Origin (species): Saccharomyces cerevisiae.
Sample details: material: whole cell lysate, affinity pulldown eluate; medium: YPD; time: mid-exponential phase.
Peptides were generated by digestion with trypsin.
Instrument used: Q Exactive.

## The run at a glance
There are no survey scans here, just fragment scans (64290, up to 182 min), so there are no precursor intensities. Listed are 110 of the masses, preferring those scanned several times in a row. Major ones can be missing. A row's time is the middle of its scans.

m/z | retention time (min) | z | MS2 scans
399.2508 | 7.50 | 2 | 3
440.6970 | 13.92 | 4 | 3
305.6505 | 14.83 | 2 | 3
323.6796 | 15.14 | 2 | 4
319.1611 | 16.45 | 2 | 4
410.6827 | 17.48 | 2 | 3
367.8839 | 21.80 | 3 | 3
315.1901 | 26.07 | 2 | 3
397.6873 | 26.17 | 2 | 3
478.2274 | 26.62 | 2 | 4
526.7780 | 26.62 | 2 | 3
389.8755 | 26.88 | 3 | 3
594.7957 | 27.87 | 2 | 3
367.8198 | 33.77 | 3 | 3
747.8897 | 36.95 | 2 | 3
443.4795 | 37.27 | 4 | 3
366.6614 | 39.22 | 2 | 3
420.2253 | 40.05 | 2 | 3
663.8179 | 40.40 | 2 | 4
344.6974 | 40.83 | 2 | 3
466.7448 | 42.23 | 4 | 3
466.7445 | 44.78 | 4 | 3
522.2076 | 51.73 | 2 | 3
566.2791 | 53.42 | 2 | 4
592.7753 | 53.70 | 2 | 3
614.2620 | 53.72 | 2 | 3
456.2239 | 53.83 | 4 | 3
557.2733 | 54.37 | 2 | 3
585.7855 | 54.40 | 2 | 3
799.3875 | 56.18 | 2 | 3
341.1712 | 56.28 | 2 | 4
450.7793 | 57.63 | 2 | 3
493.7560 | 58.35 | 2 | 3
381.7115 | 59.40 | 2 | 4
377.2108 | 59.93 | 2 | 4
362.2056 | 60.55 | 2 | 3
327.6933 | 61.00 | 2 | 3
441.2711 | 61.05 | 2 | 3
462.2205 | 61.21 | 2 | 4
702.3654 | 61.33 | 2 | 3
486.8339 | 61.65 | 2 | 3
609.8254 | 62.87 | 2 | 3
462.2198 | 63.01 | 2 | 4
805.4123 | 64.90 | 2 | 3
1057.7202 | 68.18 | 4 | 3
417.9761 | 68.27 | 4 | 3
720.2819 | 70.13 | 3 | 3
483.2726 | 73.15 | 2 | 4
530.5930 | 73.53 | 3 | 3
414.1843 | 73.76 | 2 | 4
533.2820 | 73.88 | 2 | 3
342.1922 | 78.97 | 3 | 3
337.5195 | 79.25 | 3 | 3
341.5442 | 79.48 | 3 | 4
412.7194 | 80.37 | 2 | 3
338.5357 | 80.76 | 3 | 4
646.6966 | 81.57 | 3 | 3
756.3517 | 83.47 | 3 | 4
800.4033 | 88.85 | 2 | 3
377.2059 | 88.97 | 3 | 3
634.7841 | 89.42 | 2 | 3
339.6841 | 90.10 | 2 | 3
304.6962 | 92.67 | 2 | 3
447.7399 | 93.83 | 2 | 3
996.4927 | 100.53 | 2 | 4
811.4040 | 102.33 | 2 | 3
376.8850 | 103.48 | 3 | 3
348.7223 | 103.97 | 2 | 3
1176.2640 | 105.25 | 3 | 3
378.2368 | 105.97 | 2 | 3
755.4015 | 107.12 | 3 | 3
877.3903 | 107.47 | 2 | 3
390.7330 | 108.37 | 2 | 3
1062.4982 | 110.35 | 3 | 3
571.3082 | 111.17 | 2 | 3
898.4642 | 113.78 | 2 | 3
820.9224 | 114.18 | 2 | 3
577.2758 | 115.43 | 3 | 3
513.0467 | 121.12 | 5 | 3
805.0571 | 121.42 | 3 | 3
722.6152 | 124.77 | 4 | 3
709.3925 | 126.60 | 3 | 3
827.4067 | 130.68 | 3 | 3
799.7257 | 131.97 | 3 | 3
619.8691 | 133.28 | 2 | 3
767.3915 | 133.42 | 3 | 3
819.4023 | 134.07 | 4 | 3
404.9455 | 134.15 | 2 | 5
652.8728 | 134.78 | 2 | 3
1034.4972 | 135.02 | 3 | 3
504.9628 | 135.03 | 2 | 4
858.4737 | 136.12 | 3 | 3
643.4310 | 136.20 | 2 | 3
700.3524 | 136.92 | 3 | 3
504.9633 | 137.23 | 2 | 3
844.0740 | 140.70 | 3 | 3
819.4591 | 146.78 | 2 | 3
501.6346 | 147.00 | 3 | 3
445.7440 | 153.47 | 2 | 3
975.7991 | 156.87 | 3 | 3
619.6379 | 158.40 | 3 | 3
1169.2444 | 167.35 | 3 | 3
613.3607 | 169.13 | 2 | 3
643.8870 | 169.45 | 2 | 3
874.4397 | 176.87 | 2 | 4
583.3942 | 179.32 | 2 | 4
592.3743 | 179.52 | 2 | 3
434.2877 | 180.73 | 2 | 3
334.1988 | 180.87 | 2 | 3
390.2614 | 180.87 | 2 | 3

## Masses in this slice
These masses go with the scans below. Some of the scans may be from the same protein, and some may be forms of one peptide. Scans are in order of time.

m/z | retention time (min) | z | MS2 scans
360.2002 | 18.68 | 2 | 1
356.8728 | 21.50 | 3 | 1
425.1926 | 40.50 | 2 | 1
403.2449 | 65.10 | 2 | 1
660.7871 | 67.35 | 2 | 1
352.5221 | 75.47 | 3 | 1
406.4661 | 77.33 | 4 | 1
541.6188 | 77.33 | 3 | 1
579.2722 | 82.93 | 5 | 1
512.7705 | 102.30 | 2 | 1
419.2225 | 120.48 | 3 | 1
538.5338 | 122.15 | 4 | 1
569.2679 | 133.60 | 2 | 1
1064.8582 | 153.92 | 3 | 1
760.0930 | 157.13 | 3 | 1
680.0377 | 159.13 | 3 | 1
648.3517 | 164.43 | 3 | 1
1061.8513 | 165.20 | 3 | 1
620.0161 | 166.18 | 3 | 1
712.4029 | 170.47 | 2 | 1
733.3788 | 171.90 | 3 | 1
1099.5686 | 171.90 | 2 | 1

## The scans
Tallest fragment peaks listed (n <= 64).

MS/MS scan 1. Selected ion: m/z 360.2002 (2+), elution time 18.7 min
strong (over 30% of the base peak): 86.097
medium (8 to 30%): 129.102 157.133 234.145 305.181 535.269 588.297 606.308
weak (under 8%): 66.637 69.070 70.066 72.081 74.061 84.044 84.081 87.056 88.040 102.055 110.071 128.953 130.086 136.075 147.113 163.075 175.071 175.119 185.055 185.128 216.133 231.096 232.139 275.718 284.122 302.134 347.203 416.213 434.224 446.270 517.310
Candidates, best first: {"IATEASK": "confident, 99%"}
From: Histone H2B.2 (HTB2, P02294) (or a close relative)
Peak assignments: Imm-T 74.061, Imm-E-H2O 84.044, Imm-K-NH3 84.081, Imm-L/I 86.097, Imm-E 102.055, y1-H2O+ 129.102, y1-NH3+ 130.086, y1+ 147.113, a2+ 157.133, b2+ 185.128, y2-H2O+ 216.133, internal TE 231.096, y2+ 234.145, internal ATE-H2O 284.122, internal ATE 302.134, y3+ 305.181, y4-H2O+ 416.213, y4+ 434.224, y5+ 535.269, y6-H2O+ 588.297, y6+ 606.308

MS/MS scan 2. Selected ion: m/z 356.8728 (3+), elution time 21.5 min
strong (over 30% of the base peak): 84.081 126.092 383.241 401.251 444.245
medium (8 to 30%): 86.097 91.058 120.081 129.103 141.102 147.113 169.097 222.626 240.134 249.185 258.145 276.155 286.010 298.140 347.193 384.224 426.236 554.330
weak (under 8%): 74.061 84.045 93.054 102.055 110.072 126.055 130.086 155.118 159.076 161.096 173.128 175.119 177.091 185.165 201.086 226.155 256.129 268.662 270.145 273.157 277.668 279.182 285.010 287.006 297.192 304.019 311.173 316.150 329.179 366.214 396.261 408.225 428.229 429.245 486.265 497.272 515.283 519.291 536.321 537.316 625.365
Candidates, best first: no reliable match

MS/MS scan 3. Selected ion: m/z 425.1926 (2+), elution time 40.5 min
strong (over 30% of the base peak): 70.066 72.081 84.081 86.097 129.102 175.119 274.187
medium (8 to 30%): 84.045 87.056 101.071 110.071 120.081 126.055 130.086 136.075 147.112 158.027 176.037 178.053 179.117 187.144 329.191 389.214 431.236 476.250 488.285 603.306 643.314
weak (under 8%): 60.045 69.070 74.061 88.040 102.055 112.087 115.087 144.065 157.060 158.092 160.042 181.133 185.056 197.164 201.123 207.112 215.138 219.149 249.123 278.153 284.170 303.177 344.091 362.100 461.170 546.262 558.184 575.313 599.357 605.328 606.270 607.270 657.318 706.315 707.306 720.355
Candidates, best first: unassigned

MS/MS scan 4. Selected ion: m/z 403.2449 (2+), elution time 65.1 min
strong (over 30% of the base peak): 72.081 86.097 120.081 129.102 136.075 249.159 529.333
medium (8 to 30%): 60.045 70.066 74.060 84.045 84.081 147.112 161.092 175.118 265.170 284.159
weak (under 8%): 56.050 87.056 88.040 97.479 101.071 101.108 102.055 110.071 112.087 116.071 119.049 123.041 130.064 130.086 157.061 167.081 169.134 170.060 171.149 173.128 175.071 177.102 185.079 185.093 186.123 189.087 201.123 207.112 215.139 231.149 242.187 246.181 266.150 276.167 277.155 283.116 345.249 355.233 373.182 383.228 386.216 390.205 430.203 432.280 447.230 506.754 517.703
Candidates, best first: {"YLPSVVK": "fairly confident, 95%"}
From: Putative oxidoreductase TDA3 (TDA3, P38758)
Peak assignments: Imm-S 60.045, Imm-P 70.066, Imm-V 72.081, Imm-K-NH3 84.081, Imm-L/I 86.097, Imm-K 101.108, y1-H2O+ 129.102, y1-NH3+ 130.086, Imm-Y 136.075, y1+ 147.112, internal PS-H2O 167.081, internal PS 185.093, y2+ 246.181, a2+ 249.159, y5++ 265.170, internal PSV-H2O 266.150, b2+ 277.155, internal PSV 284.159, y3+ 345.249, internal PSVV 383.228, y4+ 432.280, y5+ 529.333

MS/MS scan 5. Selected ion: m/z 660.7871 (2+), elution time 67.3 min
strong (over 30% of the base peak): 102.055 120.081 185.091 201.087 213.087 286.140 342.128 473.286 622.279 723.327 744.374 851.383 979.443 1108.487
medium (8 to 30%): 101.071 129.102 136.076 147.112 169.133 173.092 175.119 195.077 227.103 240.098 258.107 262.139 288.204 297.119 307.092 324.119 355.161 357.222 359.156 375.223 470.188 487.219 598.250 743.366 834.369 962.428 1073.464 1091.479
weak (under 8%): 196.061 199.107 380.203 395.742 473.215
Candidates, best first: {"DPEQQTC[Methylthio]GQLR": "confident, 99%"}
From: Cell division control protein 1 (CDC1, P40986)
Peak assignments: Imm-Q 101.071, Imm-E 102.055, y1+ 175.119, a2+ 185.091, b2-H2O+ 195.077, internal PE-CO 199.107, b2+ 213.087, internal PE 227.103, internal EQ-H2O 240.098, internal EQ 258.107, y2+ 288.204, b3-H2O+ 324.119, b3+ 342.128, internal PEQ 355.161, b4+ 470.188, y4+ 473.286, b5+ 598.250, y5+ 622.279, y6+ 723.327, y7+ 851.383, y8+ 979.443, y9+ 1108.487

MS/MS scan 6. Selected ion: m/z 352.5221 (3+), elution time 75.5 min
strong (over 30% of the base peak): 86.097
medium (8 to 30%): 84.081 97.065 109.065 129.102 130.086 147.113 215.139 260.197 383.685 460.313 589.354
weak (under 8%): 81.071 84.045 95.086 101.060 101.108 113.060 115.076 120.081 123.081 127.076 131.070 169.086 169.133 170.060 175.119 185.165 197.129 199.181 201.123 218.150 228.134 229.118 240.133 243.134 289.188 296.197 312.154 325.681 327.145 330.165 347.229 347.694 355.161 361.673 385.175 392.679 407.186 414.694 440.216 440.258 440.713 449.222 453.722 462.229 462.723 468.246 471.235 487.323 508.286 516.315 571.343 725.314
Candidates, best first: unassigned

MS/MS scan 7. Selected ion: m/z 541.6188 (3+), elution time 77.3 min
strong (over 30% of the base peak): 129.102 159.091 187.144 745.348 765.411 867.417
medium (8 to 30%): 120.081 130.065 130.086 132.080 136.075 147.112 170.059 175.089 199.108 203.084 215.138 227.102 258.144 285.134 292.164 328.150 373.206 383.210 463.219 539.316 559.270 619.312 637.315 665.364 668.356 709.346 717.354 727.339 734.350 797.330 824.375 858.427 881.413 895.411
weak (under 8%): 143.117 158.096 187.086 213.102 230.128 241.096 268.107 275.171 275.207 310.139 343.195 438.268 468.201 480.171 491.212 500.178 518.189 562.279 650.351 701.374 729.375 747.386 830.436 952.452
Candidates, best first: {"KVDESWLPETYKK": "confident, 99%"}
From: Increased recombination centers protein 22 (IRC22, P40006)
Peak assignments: y1-H2O+ 129.102, y1-NH3+ 130.086, Imm-Y 136.075, y1+ 147.112, Imm-W 159.091, y2+ 275.207, internal PET-H2O 310.139, internal PET 328.150, b3+ 343.195, y6++ 383.210, y3+ 438.268, internal PETY 491.212, internal DESW 518.189, y4+ 539.316, b5+ 559.270, y5-H2O+ 650.351, y5+ 668.356, a6+ 717.354, b6-H2O+ 727.339, b6+ 745.348, y6+ 765.411, a7+ 830.436, b7+ 858.427

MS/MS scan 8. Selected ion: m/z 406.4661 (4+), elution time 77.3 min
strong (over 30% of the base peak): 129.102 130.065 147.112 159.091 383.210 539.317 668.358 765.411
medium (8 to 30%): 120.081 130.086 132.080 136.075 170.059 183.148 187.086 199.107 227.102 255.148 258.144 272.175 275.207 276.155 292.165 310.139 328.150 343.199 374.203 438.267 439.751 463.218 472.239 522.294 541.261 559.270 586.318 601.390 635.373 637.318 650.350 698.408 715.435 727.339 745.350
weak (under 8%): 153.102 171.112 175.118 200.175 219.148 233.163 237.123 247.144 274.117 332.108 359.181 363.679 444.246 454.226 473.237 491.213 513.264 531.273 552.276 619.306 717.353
The same neutral mass as scan 7, at another charge and at about the same time. Shared peaks include scan 7's b6+, y1+, y2+, y3+, y4+, y5+, y6+ and y6++.
Candidates, best first: {"KVDESWLPETYKK": "confident, 99%"}
From: Increased recombination centers protein 22 (IRC22, P40006)
Peak assignments: y1-H2O+ 129.102, y1-NH3+ 130.086, Imm-Y 136.075, y1+ 147.112, Imm-W 159.091, internal PE-CO 199.107, a2+ 200.175, internal PE 227.102, internal SW 274.117, y2+ 275.207, internal YK 292.165, internal PET-H2O 310.139, internal PET 328.150, internal DES 332.108, b3+ 343.199, y6-H2O++ 374.203, y6++ 383.210, y3+ 438.267, y7++ 439.751, a4+ 444.246, b4-H2O+ 454.226, b4+ 472.239, internal PETY 491.213, y4-NH3+ 522.294, a5+ 531.273, y4+ 539.317, b5-H2O+ 541.261, b5+ 559.270, internal PETYK 619.306, y5-H2O+ 650.350, y5+ 668.358, a6+ 717.353, b6-H2O+ 727.339, b6+ 745.350, y6+ 765.411

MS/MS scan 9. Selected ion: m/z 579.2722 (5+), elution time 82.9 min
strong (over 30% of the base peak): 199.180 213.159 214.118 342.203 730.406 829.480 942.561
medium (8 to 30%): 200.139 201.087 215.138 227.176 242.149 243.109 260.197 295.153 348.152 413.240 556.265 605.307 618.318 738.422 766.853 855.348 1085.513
Candidates, best first: no peptide assigned

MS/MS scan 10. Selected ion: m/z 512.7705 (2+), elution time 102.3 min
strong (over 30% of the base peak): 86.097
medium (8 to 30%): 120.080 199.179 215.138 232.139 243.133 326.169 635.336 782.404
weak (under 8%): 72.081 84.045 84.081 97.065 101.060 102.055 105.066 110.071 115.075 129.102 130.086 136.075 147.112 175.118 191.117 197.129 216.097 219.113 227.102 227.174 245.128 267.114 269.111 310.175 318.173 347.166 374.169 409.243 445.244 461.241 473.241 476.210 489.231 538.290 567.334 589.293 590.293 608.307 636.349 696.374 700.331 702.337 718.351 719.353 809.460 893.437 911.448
Candidates, best first: {"IEFPEVYK": "confident, 99%"}
From: Transcriptional regulator URE2 (URE2, P23202)
Peak assignments: Imm-V 72.081, Imm-E-H2O 84.045, Imm-K-NH3 84.081, Imm-L/I 86.097, Imm-E 102.055, Imm-F 120.080, y1-H2O+ 129.102, y1-NH3+ 130.086, Imm-Y 136.075, y1+ 147.112, a2+ 215.138, internal PE 227.102, b2+ 243.133, internal FP 245.128, y2+ 310.175, y5++ 318.173, internal PEV 326.169, internal EFP 374.169, y3+ 409.243, internal FPEV 473.241, internal PEVY 489.231, y4+ 538.290, y5+ 635.336, y6+ 782.404, y7-H2O+ 893.437, y7+ 911.448

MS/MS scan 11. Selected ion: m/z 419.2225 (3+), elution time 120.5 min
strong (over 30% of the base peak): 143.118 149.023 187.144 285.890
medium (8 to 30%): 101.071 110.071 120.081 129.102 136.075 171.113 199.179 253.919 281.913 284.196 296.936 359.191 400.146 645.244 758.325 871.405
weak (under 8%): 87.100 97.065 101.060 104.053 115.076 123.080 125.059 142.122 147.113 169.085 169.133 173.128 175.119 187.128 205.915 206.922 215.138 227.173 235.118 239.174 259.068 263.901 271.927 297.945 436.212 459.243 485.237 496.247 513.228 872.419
Candidates, best first: {"TIGLLLC[Methylthio]HPDK": "confident, 99%"}
From: ARF guanine-nucleotide exchange factor 2 (GEA2, P39993)
Peak assignments: Imm-H 110.071, y1-H2O+ 129.102, y1+ 147.113, a2+ 187.144, b2+ 215.138, internal IGL 284.196, y3+ 359.191, internal LC[Methylthio]H 400.146, y7++ 436.212, y4+ 496.247, internal LLC[Methylthio]H 513.228, y5+ 645.244, y6+ 758.325, y7+ 871.405

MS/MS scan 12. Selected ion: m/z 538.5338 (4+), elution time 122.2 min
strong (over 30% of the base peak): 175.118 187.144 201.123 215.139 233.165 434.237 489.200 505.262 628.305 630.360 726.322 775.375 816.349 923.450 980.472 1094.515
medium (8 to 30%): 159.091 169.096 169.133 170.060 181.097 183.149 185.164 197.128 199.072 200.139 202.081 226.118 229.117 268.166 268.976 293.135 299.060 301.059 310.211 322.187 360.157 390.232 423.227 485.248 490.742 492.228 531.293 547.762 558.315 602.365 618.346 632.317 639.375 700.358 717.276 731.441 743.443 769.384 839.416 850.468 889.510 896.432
Candidates, best first: {"KTGFPVIAGSVNGPGHFYFR": "confident, 99%"}
From: Copper-transporting ATPase (CCC2, P38995)
Peak assignments: y1+ 175.118, internal PVI 310.211, y2+ 322.187, b4+ 434.237, y3+ 485.248, y8++ 490.742, b5+ 531.293, y9++ 547.762, a6+ 602.365, b6+ 630.360, y4+ 632.317, b7+ 743.443, y5+ 769.384, y7+ 923.450, y8+ 980.472, y9+ 1094.515

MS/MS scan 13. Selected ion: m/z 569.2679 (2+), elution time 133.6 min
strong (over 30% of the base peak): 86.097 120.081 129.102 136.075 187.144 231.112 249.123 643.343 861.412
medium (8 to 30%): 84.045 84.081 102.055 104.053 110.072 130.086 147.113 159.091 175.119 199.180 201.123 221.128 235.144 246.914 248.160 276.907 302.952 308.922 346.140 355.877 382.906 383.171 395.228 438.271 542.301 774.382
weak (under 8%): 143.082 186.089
Candidates, best first: {"EFSMTFFTK": "confident, 99%"}
From: S-adenosylmethionine decarboxylase proenzyme (SPE2, P21182)
Peak assignments: Imm-E-H2O 84.045, Imm-K-NH3 84.081, a1+ 102.055, Imm-M 104.053, Imm-F 120.081, y1-H2O+ 129.102, y1-NH3+ 130.086, y1+ 147.113, y2+ 248.160, a2+ 249.123, b3-H2O+ 346.140, y3+ 395.228, y4+ 542.301, y5+ 643.343, y6+ 774.382, y7+ 861.412

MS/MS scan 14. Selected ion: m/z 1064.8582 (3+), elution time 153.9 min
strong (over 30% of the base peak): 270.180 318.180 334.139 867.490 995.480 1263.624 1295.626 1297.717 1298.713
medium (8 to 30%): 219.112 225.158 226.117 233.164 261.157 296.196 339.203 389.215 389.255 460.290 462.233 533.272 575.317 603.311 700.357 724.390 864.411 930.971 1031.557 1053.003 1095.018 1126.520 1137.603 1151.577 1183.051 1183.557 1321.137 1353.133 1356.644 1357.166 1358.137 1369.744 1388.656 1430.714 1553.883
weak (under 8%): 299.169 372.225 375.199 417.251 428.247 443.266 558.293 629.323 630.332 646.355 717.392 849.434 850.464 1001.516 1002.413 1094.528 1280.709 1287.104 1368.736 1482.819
Candidates, best first: {"VGLFADPQIM[Oxidation]DEYSYPGRPQIVNYFTR": "confident, 99%"}
From: Cell division control protein 1 (CDC1, P40986)
Peak assignments: b3+ 270.180, internal GLF 318.180, internal FAD 334.139, internal PQI 339.203, internal GLFA 389.215, a4+ 389.255, b4+ 417.251, a6+ 575.317, b6+ 603.311, b7+ 700.357, y12++ 724.390, y14++ 849.434, y15++ 930.971, y16++ 995.480, y17++ 1053.003, y18-CH4SO++ 1094.528, y18++ 1126.520, y9+ 1137.603, y19++ 1183.051, y19++ isotope 1183.557, y21-CH4SO++ 1263.624, y21-NH3++ 1287.104, y21++ 1295.626, y22-CH4SO++ 1321.137, y22++ 1353.133, y23-CH4SO++ 1356.644, y23++ 1388.656

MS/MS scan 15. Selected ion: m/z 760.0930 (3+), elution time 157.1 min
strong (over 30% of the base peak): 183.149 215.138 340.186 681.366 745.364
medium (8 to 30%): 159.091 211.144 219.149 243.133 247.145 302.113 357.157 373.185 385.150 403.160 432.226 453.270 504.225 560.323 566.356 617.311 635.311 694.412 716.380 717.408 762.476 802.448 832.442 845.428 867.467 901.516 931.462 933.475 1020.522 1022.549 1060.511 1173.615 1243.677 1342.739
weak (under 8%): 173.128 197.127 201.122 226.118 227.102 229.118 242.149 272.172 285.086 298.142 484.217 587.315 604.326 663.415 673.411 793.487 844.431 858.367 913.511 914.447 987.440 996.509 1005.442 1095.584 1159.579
Candidates, best first: {"EIPIELLQVNDIVEIKPGMK": "confident, 98%"}
From: Copper-transporting ATPase (CCC2, P38995)
Peak assignments: a2+ 215.138, b2+ 243.133, b3+ 340.186, y4+ 432.226, b4+ 453.270, y5+ 560.323, internal PIELL 566.356, y6+ 673.411, internal PIELLQ 694.412, y7+ 802.448, y8+ 901.516, y16++ 913.511, y11+ 1243.677, y12+ 1342.739
Probable second peptide in the scan: WDTVPMQFLVESVPQM[Oxidation]TPR (3+), giving y2+ 272.172, b2+ 302.113, b3+ 403.160, y6+ 745.364, y7+ 844.431, y8+ 931.462, b8+ 1005.442, y9+ 1060.511, y10+ 1159.579

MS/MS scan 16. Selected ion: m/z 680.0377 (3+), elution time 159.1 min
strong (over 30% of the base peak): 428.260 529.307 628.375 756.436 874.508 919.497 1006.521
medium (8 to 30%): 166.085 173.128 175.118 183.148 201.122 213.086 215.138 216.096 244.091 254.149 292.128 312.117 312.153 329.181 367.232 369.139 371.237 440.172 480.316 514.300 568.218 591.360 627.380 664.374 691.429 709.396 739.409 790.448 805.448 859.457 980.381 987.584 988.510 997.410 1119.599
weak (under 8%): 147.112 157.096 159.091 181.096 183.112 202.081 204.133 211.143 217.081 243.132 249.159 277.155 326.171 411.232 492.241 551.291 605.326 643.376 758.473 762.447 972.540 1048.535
Candidates, best first: {"FPGVILYSEIYQVTGPVR": "confident, 99%"}
From: Putative carboxymethylenebutenolidase (YDL086W, Q07505)
Peak assignments: internal GV 157.096, internal VT-CO 173.128, y1+ 175.118, internal VT-H2O 183.112, internal VT 201.122, internal EI-CO 215.138, internal SE 217.081, internal EI 243.132, internal LY-CO 249.159, internal PGV 254.149, internal LY 277.155, internal YQ 292.128, internal QVT 329.181, internal PGVI 367.232, y3+ 371.237, y4-NH3+ 411.232, y4+ 428.260, internal PGVIL 480.316, internal YQVT 492.241, b5+ 514.300, y5+ 529.307, b6+ 627.380, y6+ 628.375, internal PGVILY 643.376, y7-NH3+ 739.409, y7+ 756.436, a7+ 762.447, b7+ 790.448, y8+ 919.497, b9-H2O+ 988.510, b9+ 1006.521, b10+ 1119.599

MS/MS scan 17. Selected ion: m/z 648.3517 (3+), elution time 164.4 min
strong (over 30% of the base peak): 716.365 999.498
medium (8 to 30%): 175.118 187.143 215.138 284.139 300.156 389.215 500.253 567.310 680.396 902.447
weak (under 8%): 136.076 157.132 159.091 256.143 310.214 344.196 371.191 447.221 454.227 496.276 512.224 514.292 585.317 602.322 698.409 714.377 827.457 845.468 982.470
Candidates, best first: {"LTIADLAFVPWNNVVDR": "confident, 99%"}
From: Transcriptional regulator URE2 (URE2, P23202)
Peak assignments: Imm-W 159.091, y1+ 175.118, a2+ 187.143, b2+ 215.138, internal PW-CO 256.143, internal PW 284.139, internal IAD 300.156, b3-H2O+ 310.214, internal FVP 344.196, internal ADLA 371.191, y3+ 389.215, internal DLAF 447.221, b5-H2O+ 496.276, y8++ 500.253, internal PWNN 512.224, b5+ 514.292, y5+ 602.322, b7-H2O+ 680.396, b7+ 698.409, y6+ 716.365, b8-H2O+ 827.457, b8+ 845.468, y7+ 902.447, y8-NH3+ 982.470, y8+ 999.498

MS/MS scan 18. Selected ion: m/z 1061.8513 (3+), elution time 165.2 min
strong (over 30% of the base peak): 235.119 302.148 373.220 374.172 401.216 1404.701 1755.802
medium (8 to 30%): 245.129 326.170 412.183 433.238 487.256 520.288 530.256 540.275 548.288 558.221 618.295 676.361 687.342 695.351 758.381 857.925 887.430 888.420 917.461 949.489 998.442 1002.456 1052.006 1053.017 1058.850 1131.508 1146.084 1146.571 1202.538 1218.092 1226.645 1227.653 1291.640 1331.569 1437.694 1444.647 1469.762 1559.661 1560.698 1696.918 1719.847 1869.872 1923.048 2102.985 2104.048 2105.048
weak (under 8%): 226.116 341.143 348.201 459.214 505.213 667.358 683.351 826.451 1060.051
Candidates, best first: {"AEPGFVFFIAPHLPVDLEAEDEAFTTYR with an M+2 precursor": "fairly confident, 90%"}
From: Mannose-6-phosphate isomerase (PMI40, P29952)
Peak assignments: internal PGF 302.148, internal PHL 348.201, internal PGFV 401.216, y4+ 540.275, internal PGFVF 548.288, y5+ 687.342, internal PGFVFF 695.351, y6+ 758.381, y7+ 887.430, y8+ 1002.456, y18++ 1052.006, y9+ 1131.508, y10+ 1202.538, y11+ 1331.569, y12+ 1444.647, y13+ 1559.661, y15+ 1755.802, y18+ 2102.985

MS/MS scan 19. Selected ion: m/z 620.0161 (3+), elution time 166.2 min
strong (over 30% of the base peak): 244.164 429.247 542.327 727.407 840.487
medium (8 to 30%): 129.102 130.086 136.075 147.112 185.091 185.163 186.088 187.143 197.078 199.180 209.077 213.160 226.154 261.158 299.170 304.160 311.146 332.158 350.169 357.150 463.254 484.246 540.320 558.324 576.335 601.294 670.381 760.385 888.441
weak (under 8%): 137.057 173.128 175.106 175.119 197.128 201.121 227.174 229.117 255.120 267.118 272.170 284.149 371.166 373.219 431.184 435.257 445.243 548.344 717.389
Candidates, best first: {"TTFLLIDDVLGQLGQPK": "confident, 99%"}
From: Inhibitory regulator protein IRA2 (IRA2, P19158)
Peak assignments: y1-H2O+ 129.102, y1-NH3+ 130.086, y1+ 147.112, a2+ 175.106, b2-H2O+ 185.091, internal VL-CO 185.163, internal GQ 186.088, internal LL-CO 199.180, internal ID-CO 201.121, internal VL 213.160, y2-H2O+ 226.154, internal LL 227.174, internal ID 229.117, y2+ 244.164, internal FL 261.158, internal LGQ 299.170, b3-H2O+ 332.158, b3+ 350.169, y4+ 429.247, a4+ 435.257, b4-H2O+ 445.243, b4+ 463.254, y5+ 542.327, a5+ 548.344, b5-H2O+ 558.324, b5+ 576.335, y6+ 670.381, y7+ 727.407, y8+ 840.487

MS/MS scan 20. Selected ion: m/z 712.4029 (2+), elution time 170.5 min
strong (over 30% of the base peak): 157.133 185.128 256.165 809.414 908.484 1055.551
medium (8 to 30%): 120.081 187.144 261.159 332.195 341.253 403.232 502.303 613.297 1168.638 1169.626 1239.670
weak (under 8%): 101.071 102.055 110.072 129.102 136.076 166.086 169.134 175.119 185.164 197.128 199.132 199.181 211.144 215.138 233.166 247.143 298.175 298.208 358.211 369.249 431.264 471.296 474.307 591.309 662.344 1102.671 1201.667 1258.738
Candidates, best first: no reliable match

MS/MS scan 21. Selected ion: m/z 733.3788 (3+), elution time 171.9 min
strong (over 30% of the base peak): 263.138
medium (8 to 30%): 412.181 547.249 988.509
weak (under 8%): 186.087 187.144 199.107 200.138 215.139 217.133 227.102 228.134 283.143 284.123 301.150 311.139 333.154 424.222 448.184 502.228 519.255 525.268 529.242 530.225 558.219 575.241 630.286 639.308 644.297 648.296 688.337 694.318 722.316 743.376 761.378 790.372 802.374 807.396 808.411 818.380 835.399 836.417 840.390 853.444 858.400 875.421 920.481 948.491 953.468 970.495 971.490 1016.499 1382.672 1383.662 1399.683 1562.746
Candidates, best first: {"FGQDVTLNLPEGQYFLIPF": "confident, 99%"}
From: Increased recombination centers protein 22 (IRC22, P40006)
Peak assignments: internal GQ 186.087, internal TL-CO 187.144, internal PE-CO 199.107, internal LN-CO 200.138, internal TL 215.139, internal PE 227.102, internal LN 228.134, y2+ 263.138, internal YF-CO 283.143, internal PEG 284.123, internal YF 311.139, b3+ 333.154, internal PEGQ 412.181, internal YFL 424.222, b4+ 448.184, a5+ 519.255, b5-H2O+ 529.242, b5-NH3+ 530.225, b5+ 547.249, internal PEGQY 575.241, b6-H2O+ 630.286, b6+ 648.296, internal PEGQYF 722.316, b7-H2O+ 743.376, b7+ 761.378, b8-NH3+ 858.400, b8+ 875.421, b9-H2O+ 970.495, b9-NH3+ 971.490, b9+ 988.509, b13+ 1399.683, b14+ 1562.746

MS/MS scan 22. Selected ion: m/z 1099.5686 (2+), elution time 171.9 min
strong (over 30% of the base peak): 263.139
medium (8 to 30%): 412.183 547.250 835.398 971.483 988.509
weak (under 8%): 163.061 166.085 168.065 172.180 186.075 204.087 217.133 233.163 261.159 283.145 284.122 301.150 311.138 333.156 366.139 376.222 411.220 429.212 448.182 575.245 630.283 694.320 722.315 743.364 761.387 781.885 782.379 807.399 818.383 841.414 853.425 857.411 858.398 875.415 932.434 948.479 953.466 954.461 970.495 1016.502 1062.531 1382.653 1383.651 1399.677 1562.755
Same neutral mass as scan 21, at another charge and at about the same time. Recurring here: scan 21's b4+, b5+, b7+, b8+, b9+, b13+, b14+ and y2+.
Candidates, best first: {"FGQDVTLNLPEGQYFLIPF": "fairly confident, 90%"}
From: Increased recombination centers protein 22 (IRC22, P40006)
Peak assignments: y1+ 166.085, internal FL-CO 233.163, internal FL 261.159, y2+ 263.139, internal YF-CO 283.145, internal PEG 284.122, internal YF 311.138, b3+ 333.156, y3+ 376.222, internal PEGQ 412.183, b4+ 448.182, b5+ 547.250, internal PEGQY 575.245, b6-H2O+ 630.283, internal PEGQYF 722.315, b7-H2O+ 743.364, b7+ 761.387, b8-H2O+ 857.411, b8-NH3+ 858.398, b8+ 875.415, b9-H2O+ 970.495, b9-NH3+ 971.483, b9+ 988.509, b13-NH3+ 1382.653, b13-NH3+ isotope 1383.651, b13+ 1399.677, b14+ 1562.755

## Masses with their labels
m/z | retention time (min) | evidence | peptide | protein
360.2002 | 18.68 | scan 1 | IATEASK | HTB2 (or a close relative)
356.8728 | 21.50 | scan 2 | no label | -
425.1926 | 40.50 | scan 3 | no label | -
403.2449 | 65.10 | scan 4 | YLPSVVK | TDA3
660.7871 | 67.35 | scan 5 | DPEQQTC[Methylthio]GQLR | CDC1
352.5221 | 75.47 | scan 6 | no label | -
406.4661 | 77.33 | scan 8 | KVDESWLPETYKK | IRC22
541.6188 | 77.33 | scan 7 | KVDESWLPETYKK | IRC22
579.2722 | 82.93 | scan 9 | no label | -
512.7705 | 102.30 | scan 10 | IEFPEVYK | URE2
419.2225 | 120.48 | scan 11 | TIGLLLC[Methylthio]HPDK | GEA2
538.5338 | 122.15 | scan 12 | KTGFPVIAGSVNGPGHFYFR | CCC2
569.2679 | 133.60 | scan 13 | EFSMTFFTK | SPE2
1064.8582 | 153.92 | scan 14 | VGLFADPQIM[Oxidation]DEYSYPGRPQIVNYFTR | CDC1
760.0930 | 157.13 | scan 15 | EIPIELLQVNDIVEIKPGMK | CCC2
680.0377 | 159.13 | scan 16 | FPGVILYSEIYQVTGPVR | YDL086W
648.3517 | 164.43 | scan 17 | LTIADLAFVPWNNVVDR | URE2
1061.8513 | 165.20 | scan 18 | AEPGFVFFIAPHLPVDLEAEDEAFTTYR with an M+2 precursor | PMI40
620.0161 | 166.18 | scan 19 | TTFLLIDDVLGQLGQPK | IRA2
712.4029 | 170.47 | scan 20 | no label | -
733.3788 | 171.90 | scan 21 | FGQDVTLNLPEGQYFLIPF | IRC22
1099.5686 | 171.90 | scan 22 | FGQDVTLNLPEGQYFLIPF | IRC22

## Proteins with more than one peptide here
- Scans 5 and 14: 2 peptides of Cell division control protein 1 (CDC1, P40986). These scans cover residues 90-116 and 265-275 of its 491 residues.
- Scans 7, 8, 21 and 22: 2 peptides of Increased recombination centers protein 22 (IRC22, P40006). These scans cover residues 126-144 and 213-225 of its 225 residues.
- Scans 10 and 17: 2 peptides of Transcriptional regulator URE2 (URE2, P23202). These scans cover residues 306-322 and 329-336 of its 354 residues.
- Scans 12 and 15: 2 peptides of Copper-transporting ATPase (CCC2, P38995). These scans cover residues 425-444 and 473-492 of its 1004 residues.